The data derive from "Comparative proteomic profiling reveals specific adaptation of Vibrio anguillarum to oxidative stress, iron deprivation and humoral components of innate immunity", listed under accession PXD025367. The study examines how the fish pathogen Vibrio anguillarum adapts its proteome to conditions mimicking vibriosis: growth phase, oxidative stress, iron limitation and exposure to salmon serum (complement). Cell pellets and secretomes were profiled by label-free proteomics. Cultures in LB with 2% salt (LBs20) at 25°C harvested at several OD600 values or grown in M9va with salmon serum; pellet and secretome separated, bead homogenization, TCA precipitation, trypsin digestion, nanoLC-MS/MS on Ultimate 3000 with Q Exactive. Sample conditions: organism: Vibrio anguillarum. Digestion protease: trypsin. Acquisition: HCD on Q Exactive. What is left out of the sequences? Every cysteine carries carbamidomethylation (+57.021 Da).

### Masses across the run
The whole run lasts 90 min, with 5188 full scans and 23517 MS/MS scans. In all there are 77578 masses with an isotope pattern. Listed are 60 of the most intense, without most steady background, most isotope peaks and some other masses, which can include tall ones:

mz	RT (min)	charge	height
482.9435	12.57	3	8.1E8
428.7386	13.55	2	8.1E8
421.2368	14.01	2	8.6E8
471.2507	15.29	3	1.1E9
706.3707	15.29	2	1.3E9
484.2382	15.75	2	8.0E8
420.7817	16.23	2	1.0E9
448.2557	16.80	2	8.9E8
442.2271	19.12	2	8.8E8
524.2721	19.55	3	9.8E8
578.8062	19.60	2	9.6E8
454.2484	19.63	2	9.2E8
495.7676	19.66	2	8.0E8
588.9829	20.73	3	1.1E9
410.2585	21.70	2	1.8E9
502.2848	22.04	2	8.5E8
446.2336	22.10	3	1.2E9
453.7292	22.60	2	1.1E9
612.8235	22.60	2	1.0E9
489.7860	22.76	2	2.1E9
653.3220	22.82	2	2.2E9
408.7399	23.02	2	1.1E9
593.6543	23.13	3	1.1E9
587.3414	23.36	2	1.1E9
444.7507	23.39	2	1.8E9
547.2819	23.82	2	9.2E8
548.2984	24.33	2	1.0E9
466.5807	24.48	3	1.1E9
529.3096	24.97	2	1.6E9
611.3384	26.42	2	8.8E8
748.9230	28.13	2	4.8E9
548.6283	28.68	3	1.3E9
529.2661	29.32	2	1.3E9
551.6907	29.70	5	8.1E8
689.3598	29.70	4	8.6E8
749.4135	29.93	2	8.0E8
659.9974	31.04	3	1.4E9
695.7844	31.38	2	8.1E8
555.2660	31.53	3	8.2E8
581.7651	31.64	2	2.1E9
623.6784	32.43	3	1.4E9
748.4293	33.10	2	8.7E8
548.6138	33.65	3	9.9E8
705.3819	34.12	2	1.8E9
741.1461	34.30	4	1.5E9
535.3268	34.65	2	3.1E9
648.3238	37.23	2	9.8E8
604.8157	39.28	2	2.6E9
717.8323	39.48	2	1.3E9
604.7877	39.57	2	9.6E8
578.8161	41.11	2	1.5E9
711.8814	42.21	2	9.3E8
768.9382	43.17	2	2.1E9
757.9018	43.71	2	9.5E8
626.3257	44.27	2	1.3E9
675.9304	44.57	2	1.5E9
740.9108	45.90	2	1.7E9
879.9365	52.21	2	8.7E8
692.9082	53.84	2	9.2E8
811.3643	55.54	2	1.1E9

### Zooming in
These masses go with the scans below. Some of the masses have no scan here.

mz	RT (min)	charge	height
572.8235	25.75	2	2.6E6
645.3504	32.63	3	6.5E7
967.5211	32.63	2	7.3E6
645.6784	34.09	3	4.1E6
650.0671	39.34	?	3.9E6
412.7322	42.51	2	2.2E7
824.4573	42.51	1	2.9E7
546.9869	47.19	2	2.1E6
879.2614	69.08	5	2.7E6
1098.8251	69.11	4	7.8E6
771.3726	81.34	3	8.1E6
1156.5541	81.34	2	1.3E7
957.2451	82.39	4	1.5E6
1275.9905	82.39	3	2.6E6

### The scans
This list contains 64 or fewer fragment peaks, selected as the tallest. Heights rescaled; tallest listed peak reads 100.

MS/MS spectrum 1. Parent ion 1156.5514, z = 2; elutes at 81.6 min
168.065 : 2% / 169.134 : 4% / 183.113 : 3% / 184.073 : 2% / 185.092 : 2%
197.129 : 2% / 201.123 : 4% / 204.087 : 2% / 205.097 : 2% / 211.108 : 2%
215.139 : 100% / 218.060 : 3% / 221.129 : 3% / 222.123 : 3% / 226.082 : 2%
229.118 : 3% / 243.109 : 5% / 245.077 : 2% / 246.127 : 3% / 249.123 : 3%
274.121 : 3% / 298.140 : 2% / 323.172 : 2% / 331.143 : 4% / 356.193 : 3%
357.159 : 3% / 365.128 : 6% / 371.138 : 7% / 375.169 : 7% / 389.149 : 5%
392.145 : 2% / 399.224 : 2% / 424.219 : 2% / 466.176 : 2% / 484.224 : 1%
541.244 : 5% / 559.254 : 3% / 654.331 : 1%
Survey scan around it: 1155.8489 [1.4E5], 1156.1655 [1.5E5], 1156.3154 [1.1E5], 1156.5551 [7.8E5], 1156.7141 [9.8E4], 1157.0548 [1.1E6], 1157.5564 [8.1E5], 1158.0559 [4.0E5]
Assignment: EVCLGIDEFINQITTFGCPV
Confidence: 0.90
Peaks accounted for: 197.13 y_2-H2O | 201.12 a_2 | 205.10 int. FG | 211.11 b_2-H2O | 215.14 y_2 | 218.06 int. GC | 221.13 int. TF-CO | 229.12 b_2 | 243.11 int. NQ | 245.08 int. DE | 246.13 int. CL-CO | 249.12 int. TF | 274.12 int. CL | 331.14 int. CLG | 356.19 int. INQ | 357.16 y_3-H2O | 365.13 int. FGC | 371.14 b_3-H2O | 375.17 y_3 | 389.15 b_3 | 392.15 int. DEF | 399.22 int. LGID | 466.18 int. TFGC | 484.22 b_4-H2O | 541.24 b_5-H2O | 559.25 b_5 | 654.33 b_6-H2O

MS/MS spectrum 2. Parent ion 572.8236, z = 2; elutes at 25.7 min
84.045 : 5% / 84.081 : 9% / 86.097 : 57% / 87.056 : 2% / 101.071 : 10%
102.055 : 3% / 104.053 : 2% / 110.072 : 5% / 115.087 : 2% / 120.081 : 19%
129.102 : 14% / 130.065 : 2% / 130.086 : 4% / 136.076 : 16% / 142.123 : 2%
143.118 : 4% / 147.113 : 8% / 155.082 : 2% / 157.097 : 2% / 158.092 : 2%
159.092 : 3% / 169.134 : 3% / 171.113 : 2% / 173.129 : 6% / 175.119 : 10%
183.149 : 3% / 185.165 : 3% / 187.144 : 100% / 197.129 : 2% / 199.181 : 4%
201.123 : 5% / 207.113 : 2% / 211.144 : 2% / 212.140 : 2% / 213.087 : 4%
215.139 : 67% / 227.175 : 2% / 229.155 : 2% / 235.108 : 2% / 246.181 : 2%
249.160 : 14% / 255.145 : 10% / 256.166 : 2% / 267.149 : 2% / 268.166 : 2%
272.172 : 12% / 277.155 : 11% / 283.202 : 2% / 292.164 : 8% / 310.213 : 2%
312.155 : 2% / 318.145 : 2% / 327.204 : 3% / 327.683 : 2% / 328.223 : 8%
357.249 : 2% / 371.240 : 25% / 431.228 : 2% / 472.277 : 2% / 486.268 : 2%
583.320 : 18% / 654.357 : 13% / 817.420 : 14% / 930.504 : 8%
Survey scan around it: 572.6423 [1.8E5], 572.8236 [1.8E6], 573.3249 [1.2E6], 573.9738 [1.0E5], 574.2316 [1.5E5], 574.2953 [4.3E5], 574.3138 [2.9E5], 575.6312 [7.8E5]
Assignment: TLLYAPDVPR
Confidence: 0.99
Peaks accounted for: 86.10 L/I immonium | 136.08 Y immonium | 158.09 y_1-NH3 | 175.12 y_1 | 187.14 a_2 | 197.13 b_2-H2O | 199.18 int. LL-CO | 207.11 int. YA-CO | 213.09 int. PD | 215.14 b_2 | 227.18 int. LL | 235.11 int. YA | 249.16 int. LY-CO | 255.15 y_2-NH3 | 272.17 y_2 | 277.16 int. LY | 292.16 y_5 2+ | 310.21 b_3-H2O | 312.16 int. PDV | 327.68 y_6 2+ | 328.22 b_3 | 371.24 y_3 | 486.27 y_4 | 583.32 y_5 | 654.36 y_6 | 817.42 y_7 | 930.50 y_8

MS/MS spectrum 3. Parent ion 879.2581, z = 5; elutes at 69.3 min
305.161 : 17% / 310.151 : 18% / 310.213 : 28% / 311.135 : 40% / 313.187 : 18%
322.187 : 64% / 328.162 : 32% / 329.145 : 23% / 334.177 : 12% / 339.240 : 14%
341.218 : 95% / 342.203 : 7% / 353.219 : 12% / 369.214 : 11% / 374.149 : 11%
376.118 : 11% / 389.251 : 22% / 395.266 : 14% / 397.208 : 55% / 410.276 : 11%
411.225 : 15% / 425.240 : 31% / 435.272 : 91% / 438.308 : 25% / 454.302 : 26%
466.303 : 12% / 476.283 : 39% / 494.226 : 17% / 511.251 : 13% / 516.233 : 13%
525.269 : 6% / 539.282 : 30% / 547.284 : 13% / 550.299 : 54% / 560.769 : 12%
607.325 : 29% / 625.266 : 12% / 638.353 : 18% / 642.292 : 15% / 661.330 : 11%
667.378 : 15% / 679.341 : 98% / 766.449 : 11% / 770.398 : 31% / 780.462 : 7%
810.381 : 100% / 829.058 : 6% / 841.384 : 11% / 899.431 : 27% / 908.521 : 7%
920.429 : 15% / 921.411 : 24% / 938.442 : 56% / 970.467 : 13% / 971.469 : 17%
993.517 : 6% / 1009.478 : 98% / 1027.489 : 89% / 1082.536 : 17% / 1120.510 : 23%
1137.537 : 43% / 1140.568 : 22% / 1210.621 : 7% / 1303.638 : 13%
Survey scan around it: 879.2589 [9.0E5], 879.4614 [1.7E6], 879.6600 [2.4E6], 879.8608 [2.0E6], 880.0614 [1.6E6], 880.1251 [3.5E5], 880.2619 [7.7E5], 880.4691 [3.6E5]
Assignment: LAPLADNMQAQLKPLAENMQAQLKPLVDNVQAQMEDLFR
Confidence: 0.90
Peaks accounted for: 305.16 y_2-NH3 | 310.21 int. PLV | 313.19 int. AQL | 322.19 y_2 | 328.16 int. QAQ | 329.15 int. VDN | 339.24 int. LKP | 353.22 int. APLA | 374.15 int. NMQ | 376.12 int. MED | 395.27 b_4 | 397.21 int. PLAD | 410.28 int. KPLA | 411.23 int. PLAE | 425.24 int. PLVD | 435.27 y_3 | 438.31 a_5 | 466.30 b_5 | 511.25 int. PLADN | 525.27 int. PLAEN | 539.28 int. PLVDN | 550.30 y_4 | 638.35 int. PLVDNV | 642.29 int. PLADNM | 661.33 y_5-H2O | 679.34 y_5 | 810.38 y_6 | 920.43 y_7-H2O | 921.41 y_7-NH3 | 938.44 y_7 | 1009.48 y_8 | 1120.51 y_9-NH3 | 1137.54 y_9

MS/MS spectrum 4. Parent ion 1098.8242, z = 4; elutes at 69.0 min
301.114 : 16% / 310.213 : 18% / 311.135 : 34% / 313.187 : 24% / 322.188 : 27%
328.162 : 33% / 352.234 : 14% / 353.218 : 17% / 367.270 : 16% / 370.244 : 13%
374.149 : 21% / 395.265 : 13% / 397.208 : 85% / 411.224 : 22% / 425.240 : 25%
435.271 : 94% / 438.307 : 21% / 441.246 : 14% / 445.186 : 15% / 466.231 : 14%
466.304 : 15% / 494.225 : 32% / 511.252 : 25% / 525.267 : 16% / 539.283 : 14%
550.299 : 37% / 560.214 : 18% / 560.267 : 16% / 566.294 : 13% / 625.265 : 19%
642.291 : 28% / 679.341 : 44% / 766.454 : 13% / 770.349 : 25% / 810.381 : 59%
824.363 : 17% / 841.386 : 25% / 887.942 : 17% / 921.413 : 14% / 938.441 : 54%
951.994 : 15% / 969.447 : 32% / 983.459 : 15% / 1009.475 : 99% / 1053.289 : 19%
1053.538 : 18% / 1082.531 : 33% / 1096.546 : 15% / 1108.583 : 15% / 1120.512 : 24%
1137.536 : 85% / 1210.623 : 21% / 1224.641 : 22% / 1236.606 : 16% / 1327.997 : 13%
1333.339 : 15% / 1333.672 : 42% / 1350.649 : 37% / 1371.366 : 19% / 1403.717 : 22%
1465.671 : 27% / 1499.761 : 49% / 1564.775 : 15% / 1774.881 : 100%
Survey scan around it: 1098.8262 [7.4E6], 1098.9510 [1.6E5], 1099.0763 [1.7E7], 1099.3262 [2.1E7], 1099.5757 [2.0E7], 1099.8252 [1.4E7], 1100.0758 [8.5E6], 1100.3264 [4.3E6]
Same neutral mass as scan 3, in a different charge state and at about the same time. Recurring here: that scan's y_2, y_3, y_4, y_5, y_6, y_7, y_8 and y_9.
Assignment: LAPLADNMQAQLKPLAENMQAQLKPLVDNVQAQMEDLFR
Confidence: 0.90
Peaks accounted for: 301.11 int. ADN | 310.21 int. PLV | 313.19 int. AQL | 322.19 y_2 | 328.16 int. QAQ | 353.22 int. APLA | 367.27 a_4 | 370.24 int. QLK | 374.15 int. NMQ | 395.27 b_4 | 397.21 int. PLAD | 411.22 int. PLAE | 425.24 int. PLVD | 435.27 y_3 | 438.31 a_5 | 441.25 int. QAQL | 445.19 int. NMQA | 466.30 b_5 | 511.25 int. PLADN | 525.27 int. PLAEN | 539.28 int. PLVDN | 550.30 y_4 | 560.27 y_9-H2O 2+ | 642.29 int. PLADNM | 679.34 y_5 | 810.38 y_6 | 887.94 y_15 2+ | 921.41 y_7-NH3 | 938.44 y_7 | 951.99 y_16 2+ | 1009.48 y_8 | 1120.51 y_9-NH3 | 1137.54 y_9 | 1236.61 y_10 | 1333.34 y_35 3+ | 1333.67 y_35 3+ isotope | 1350.65 y_11 | 1465.67 y_12 | 1499.76 y_26 2+ | 1774.88 y_15

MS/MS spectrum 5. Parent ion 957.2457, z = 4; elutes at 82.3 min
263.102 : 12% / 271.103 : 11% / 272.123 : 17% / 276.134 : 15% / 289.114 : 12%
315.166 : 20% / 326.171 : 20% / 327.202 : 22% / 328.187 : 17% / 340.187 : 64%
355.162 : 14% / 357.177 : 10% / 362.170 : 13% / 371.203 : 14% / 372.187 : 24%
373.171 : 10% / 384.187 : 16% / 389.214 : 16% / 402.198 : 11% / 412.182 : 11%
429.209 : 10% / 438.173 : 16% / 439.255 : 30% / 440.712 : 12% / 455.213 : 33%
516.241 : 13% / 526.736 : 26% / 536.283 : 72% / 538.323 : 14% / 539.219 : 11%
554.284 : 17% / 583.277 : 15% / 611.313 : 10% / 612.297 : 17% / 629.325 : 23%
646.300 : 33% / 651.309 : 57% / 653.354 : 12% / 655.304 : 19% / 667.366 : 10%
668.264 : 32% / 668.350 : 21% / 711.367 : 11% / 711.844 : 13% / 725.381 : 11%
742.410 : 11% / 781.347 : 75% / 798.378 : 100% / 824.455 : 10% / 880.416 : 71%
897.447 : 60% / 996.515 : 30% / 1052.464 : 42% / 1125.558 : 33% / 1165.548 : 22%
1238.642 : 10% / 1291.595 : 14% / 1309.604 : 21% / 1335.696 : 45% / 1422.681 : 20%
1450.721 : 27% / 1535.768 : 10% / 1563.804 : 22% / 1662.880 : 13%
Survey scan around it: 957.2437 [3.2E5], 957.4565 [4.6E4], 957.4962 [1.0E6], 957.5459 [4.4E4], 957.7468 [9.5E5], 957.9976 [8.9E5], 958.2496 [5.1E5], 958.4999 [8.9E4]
Assignment: ANHDTELVGDLSGILSNSLNIVIDPIEVVFDFQNK
Confidence: 0.99
Peaks accounted for: 263.10 int. FD | 271.10 int. SNS-H2O | 272.12 int. VGD | 276.13 int. FQ | 289.11 int. SNS | 315.17 int. LSN | 326.17 int. IDP | 327.20 int. NIV | 328.19 int. VID | 340.19 int. PIE | 362.17 int. VFD | 371.20 y_3-H2O | 372.19 y_3-NH3 | 373.17 int. GDLS | 389.21 y_3 | 402.20 int. LSNS | 429.21 int. NSLN | 438.17 b_4 | 439.26 int. IDPI | 440.71 b_8 2+ | 455.21 int. DPIE | 526.74 b_10 2+ | 536.28 y_4 | 538.32 int. PIEVV | 539.22 b_5 | 583.28 b_11 2+ | 611.31 y_10-NH3 2+ | 646.30 b_13-H2O 2+ | 651.31 y_5 | 655.30 b_13 2+ | 668.26 b_6 | 668.35 y_11 2+ | 711.84 b_14 2+ | 781.35 b_7 | 798.38 y_6 | 880.42 b_8 | 897.45 y_7 | 996.52 y_8 | 1052.46 b_10 | 1125.56 y_9 | 1165.55 b_11 | 1238.64 y_10 | 1291.60 b_13-H2O | 1309.60 b_13 | 1335.70 y_11 | 1422.68 b_14 | 1450.72 y_12 | 1535.77 b_15 | 1563.80 y_13 | 1662.88 y_14

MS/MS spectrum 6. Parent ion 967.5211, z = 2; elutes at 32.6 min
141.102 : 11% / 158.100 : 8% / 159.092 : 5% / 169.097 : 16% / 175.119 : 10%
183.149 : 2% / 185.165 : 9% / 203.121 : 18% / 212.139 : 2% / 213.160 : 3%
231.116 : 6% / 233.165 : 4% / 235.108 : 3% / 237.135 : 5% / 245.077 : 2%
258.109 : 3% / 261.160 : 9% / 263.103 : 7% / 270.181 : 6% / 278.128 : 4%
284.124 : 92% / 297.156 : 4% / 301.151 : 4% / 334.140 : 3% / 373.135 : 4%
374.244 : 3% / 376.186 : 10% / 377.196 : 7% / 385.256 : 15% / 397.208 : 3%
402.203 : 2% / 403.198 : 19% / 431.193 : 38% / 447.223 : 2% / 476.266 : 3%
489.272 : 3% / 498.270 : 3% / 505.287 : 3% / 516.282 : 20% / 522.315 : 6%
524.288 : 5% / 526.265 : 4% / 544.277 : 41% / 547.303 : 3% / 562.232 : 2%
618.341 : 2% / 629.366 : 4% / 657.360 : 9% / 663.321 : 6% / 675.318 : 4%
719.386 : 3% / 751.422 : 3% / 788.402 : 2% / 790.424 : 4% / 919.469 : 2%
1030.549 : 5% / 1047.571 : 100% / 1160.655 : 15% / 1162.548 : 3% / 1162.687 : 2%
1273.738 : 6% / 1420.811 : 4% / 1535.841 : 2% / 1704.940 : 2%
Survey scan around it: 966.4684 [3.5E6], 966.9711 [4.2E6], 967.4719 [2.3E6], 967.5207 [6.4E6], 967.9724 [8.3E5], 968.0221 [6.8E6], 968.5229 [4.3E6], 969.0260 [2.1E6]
Assignment: MVPADFLIPAQTQHPIR
Confidence: 0.99
Peaks accounted for: 175.12 y_1 | 203.12 a_2 | 231.12 b_2 | 284.12 int. PAD | 297.16 int. PAQ | 301.15 int. AQT | 334.14 int. ADF | 374.24 int. FLI | 376.19 int. DFL | 385.26 y_3 | 431.19 int. PADF | 447.22 int. ADFL | 489.27 int. DFLI | 505.29 y_4-NH3 | 522.32 y_4 | 524.29 y_9 2+ | 526.27 int. PAQTQ | 544.28 int. PADFL | 657.36 int. PADFLI | 663.32 int. PAQTQH | 751.42 y_6 | 1030.55 y_9-NH3 | 1047.57 y_9 | 1160.66 y_10 | 1273.74 y_11 | 1420.81 y_12 | 1535.84 y_13

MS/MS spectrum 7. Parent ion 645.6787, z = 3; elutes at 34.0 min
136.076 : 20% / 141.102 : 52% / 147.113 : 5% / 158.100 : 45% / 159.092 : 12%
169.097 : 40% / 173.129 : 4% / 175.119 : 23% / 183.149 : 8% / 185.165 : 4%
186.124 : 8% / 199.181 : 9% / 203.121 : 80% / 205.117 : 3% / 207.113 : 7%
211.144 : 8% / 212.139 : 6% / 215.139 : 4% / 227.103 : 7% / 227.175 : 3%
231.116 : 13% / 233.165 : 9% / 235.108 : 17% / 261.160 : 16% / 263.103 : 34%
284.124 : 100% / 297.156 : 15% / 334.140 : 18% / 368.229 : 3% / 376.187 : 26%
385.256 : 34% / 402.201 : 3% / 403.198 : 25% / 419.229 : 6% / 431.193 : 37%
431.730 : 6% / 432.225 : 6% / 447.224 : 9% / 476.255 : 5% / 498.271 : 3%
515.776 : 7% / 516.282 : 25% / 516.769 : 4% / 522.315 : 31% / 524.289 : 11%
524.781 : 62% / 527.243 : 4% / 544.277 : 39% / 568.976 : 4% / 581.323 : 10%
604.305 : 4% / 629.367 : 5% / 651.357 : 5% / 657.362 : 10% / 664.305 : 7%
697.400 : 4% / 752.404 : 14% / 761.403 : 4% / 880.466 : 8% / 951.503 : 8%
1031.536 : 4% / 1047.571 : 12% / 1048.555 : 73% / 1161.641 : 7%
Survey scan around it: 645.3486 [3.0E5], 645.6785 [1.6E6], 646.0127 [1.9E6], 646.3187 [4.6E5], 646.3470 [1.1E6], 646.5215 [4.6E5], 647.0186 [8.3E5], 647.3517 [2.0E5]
Compared with scan 6, the neutral mass is about 0.99 Da heavier. Recurring here: that scan's b_2, y_1, y_3 and y_4. Moved by the same mass, divided by the ion's charge: scan 6's y_6 to 752.40, y_9 to 1048.56, y_9 2+ to 524.78, y_10 to 1161.64.
Assignment: MVPADFLIPAQTQ[Deamidated]HPIR
Confidence: 0.99
Peaks accounted for: 175.12 y_1 | 203.12 a_2 | 231.12 b_2 | 284.12 int. PAD | 297.16 int. PAQ | 334.14 int. ADF | 368.23 y_3-NH3 | 376.19 int. DFL | 385.26 y_3 | 431.19 int. PADF | 431.73 y_7-H2O 2+ | 432.23 y_7-NH3 2+ | 447.22 int. ADFL | 476.26 y_8 2+ | 515.78 y_9-H2O 2+ | 522.32 y_4 | 524.78 y_9 2+ | 527.24 int. PAQTQ[Deamidated] | 544.28 int. PADFL | 568.98 y_15 3+ | 581.32 y_10 2+ | 651.36 y_5 | 657.36 int. PADFLI | 664.31 int. PAQTQ[Deamidated]H | 752.40 y_6 | 880.47 y_7 | 951.50 y_8 | 1031.54 y_9-NH3 | 1048.56 y_9 | 1161.64 y_10

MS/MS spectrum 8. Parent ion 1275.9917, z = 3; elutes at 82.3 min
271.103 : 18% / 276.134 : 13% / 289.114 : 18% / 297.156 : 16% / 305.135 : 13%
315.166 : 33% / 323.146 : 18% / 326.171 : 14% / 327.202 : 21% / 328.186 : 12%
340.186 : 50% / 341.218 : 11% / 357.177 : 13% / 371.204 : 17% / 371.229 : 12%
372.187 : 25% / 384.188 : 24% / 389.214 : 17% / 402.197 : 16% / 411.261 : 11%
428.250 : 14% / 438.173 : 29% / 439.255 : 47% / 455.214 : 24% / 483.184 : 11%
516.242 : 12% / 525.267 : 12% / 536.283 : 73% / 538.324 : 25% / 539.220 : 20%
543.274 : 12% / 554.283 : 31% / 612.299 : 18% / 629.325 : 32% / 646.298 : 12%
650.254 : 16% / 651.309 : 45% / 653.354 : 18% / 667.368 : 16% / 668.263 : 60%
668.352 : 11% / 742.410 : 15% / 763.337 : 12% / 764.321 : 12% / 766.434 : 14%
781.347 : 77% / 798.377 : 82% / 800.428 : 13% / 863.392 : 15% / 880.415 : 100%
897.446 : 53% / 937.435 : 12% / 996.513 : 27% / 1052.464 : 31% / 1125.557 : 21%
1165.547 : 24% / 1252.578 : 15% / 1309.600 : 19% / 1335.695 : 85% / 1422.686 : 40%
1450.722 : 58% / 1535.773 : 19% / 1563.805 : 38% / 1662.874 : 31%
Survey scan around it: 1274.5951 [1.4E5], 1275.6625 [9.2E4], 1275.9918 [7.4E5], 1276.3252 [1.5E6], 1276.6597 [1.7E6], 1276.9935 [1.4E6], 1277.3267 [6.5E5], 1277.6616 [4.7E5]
The same neutral mass as scan 5, in a different charge state and at about the same time. The peaks in common include scan 5's y_7, y_8, y_9, y_11, y_11 2+, y_12, y_13 and y_14.
Assignment: ANHDTELVGDLSGILSNSLNIVIDPIEVVFDFQNK
Confidence: 0.99
Peaks accounted for: 271.10 int. SNS-H2O | 276.13 int. FQ | 289.11 int. SNS | 297.16 int. LSN-H2O | 305.14 b_3-H2O | 315.17 int. LSN | 323.15 b_3 | 326.17 int. IDP | 327.20 int. NIV | 328.19 int. VID | 340.19 int. PIE | 341.22 int. LNI | 371.20 y_3-H2O | 371.23 int. LSGI | 372.19 y_3-NH3 | 389.21 y_3 | 402.20 int. LSNS | 428.25 int. ILSN | 438.17 b_4 | 439.26 int. IDPI | 455.21 int. DPIE | 483.18 int. HDTE | 536.28 y_4 | 538.32 int. PIEVV | 539.22 b_5 | 646.30 b_13-H2O 2+ | 650.25 b_6-H2O | 651.31 y_5 | 668.26 b_6 | 668.35 y_11 2+ | 763.34 b_7-H2O | 764.32 b_7-NH3 | 781.35 b_7 | 798.38 y_6 | 863.39 b_8-NH3 | 880.42 b_8 | 897.45 y_7 | 937.44 b_9 | 996.51 y_8 | 1052.46 b_10 | 1125.56 y_9 | 1165.55 b_11 | 1252.58 b_12 | 1309.60 b_13 | 1335.70 y_11 | 1422.69 b_14 | 1450.72 y_12 | 1535.77 b_15 | 1563.81 y_13 | 1662.87 y_14

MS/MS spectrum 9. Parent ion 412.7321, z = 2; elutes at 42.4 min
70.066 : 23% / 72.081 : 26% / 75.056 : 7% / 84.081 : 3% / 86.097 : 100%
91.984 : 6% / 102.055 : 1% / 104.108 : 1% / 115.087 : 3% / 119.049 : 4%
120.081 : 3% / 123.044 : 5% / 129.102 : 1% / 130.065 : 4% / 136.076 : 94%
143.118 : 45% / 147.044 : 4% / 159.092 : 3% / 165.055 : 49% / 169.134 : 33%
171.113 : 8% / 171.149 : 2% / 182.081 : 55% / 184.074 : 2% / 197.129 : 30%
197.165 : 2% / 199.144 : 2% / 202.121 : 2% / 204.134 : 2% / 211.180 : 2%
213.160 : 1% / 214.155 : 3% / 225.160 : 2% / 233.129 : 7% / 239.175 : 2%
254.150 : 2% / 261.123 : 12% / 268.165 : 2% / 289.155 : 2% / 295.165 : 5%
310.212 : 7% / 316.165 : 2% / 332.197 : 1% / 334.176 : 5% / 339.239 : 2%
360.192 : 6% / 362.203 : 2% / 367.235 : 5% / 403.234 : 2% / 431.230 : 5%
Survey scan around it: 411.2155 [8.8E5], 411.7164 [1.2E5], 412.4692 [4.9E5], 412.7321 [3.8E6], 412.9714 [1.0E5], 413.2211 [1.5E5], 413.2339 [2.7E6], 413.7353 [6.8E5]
Assignment: GIYPVLY
Confidence: 0.90
Peaks accounted for: 70.07 P immonium | 72.08 V immonium | 86.10 L/I immonium | 136.08 Y immonium | 143.12 a_2 | 169.13 int. PV-CO | 171.11 b_2 | 182.08 y_1 | 197.13 int. PV | 213.16 int. VL | 233.13 int. YP-CO | 261.12 int. YP | 295.17 y_2 | 310.21 int. PVL | 316.17 b_3-H2O | 334.18 b_3 | 360.19 int. YPV | 403.23 a_4 | 431.23 b_4

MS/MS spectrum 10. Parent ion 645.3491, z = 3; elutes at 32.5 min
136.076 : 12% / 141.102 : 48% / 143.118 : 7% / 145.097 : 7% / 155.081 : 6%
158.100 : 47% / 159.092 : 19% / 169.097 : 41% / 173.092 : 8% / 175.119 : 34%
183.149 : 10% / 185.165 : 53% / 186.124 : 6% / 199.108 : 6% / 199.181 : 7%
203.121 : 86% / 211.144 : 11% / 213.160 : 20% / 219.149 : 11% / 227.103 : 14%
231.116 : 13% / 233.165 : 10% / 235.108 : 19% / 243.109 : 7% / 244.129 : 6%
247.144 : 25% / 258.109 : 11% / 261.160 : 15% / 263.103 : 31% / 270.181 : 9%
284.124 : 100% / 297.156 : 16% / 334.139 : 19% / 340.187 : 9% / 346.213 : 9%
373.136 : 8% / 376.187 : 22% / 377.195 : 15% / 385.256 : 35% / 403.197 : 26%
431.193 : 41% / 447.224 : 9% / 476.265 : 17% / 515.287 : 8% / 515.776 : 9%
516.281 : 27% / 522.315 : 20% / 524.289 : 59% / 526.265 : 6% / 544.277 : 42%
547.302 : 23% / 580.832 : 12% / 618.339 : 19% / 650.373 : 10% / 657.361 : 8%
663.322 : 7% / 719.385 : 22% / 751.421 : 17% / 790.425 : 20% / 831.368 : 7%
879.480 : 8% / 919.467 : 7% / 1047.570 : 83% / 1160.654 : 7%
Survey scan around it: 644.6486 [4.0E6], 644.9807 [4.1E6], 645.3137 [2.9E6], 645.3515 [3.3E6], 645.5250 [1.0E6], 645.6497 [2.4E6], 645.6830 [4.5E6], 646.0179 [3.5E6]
The same neutral mass as scan 6, in a different charge state and at about the same time. Recurring here: scan 6's b_2, y_1, y_3, y_4, y_6, y_9, y_9 2+ and y_10.
Assignment: MVPADFLIPAQTQHPIR
Confidence: 0.99
Peaks accounted for: 175.12 y_1 | 203.12 a_2 | 231.12 b_2 | 284.12 int. PAD | 297.16 int. PAQ | 334.14 int. ADF | 376.19 int. DFL | 385.26 y_3 | 431.19 int. PADF | 447.22 int. ADFL | 476.27 int. QHPI | 515.29 y_9-H2O 2+ | 515.78 y_9-NH3 2+ | 522.32 y_4 | 524.29 y_9 2+ | 526.27 int. PAQTQ | 544.28 int. PADFL | 580.83 y_10 2+ | 650.37 y_5 | 657.36 int. PADFLI | 663.32 int. PAQTQH | 751.42 y_6 | 879.48 y_7 | 1047.57 y_9 | 1160.65 y_10

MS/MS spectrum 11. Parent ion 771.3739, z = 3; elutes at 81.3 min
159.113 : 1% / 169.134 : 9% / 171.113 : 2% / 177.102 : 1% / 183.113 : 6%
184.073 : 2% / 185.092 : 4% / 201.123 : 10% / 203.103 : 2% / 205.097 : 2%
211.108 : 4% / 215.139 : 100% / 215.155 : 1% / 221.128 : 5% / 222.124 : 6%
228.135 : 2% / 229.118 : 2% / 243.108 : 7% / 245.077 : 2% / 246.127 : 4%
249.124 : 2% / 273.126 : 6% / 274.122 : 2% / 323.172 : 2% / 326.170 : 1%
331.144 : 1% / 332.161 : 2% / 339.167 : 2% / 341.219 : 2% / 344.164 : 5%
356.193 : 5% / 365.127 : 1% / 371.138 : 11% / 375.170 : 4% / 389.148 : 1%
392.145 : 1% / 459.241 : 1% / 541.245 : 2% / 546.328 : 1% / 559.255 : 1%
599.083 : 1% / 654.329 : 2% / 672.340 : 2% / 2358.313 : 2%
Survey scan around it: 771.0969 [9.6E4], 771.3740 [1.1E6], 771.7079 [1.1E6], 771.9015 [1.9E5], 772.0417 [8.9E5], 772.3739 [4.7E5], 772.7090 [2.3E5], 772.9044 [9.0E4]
The same neutral mass as scan 1, in a different charge state and at about the same time. Recurring here: that scan's b_2, b_3, b_5, y_2 and y_3.
Assignment: EVCLGIDEFINQITTFGCPV
Confidence: 0.90
Peaks accounted for: 171.11 int. LG | 177.10 int. FG-CO | 185.09 int. TT-H2O | 201.12 a_2 | 203.10 int. TT | 205.10 int. FG | 211.11 b_2-H2O | 215.14 y_2 | 221.13 int. TF-CO | 228.14 int. IN | 229.12 b_2 | 243.11 int. NQ | 245.08 int. DE | 246.13 int. CL-CO | 249.12 int. TF | 274.12 int. CL | 331.14 int. CLG | 356.19 int. INQ | 365.13 int. FGC | 371.14 b_3-H2O | 375.17 y_3 | 389.15 b_3 | 392.15 int. DEF | 541.25 b_5-H2O | 559.26 b_5 | 654.33 b_6-H2O | 672.34 b_6

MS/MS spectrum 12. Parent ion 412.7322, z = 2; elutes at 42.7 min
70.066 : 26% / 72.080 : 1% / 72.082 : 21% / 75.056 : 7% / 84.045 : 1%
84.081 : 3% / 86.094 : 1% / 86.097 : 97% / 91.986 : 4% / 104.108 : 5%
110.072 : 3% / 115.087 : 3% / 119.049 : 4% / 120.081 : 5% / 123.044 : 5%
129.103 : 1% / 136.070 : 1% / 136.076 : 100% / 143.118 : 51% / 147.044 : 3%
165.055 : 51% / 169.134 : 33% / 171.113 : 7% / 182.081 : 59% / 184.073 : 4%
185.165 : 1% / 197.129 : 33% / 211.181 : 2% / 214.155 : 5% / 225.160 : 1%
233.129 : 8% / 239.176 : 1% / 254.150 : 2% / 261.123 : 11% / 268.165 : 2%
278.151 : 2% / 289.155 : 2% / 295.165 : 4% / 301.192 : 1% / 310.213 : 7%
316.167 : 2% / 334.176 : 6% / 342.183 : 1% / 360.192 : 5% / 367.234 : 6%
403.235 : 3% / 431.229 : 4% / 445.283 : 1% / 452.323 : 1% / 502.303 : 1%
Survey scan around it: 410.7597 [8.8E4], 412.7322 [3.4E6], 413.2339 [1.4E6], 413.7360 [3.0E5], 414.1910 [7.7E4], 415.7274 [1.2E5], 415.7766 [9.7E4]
The same precursor as scan 9 and at about the same time. The peaks in common include that scan's b_2, b_3, b_4, y_1 and y_2.
Assignment: GIYPVLY
Confidence: 0.90
Peaks accounted for: 70.07 P immonium | 72.08 V immonium | 86.10 L/I immonium | 136.08 Y immonium | 143.12 a_2 | 169.13 int. PV-CO | 171.11 b_2 | 182.08 y_1 | 197.13 int. PV | 233.13 int. YP-CO | 261.12 int. YP | 295.17 y_2 | 310.21 int. PVL | 316.17 b_3-H2O | 334.18 b_3 | 360.19 int. YPV | 403.24 a_4 | 431.23 b_4

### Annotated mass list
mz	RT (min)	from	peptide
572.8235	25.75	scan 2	TLLYAPDVPR
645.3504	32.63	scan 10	MVPADFLIPAQTQHPIR
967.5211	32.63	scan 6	MVPADFLIPAQTQHPIR
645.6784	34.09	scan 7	MVPADFLIPAQTQ[Deamidated]HPIR
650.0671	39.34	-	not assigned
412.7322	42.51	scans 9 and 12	GIYPVLY
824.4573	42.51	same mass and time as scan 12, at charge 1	GIYPVLY
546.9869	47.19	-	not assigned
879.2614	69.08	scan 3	LAPLADNMQAQLKPLAENMQAQLKPLVDNVQAQMEDLFR
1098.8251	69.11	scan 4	LAPLADNMQAQLKPLAENMQAQLKPLVDNVQAQMEDLFR
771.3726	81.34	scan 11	EVCLGIDEFINQITTFGCPV
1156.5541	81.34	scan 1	EVCLGIDEFINQITTFGCPV
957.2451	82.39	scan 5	ANHDTELVGDLSGILSNSLNIVIDPIEVVFDFQNK
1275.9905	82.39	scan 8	ANHDTELVGDLSGILSNSLNIVIDPIEVVFDFQNK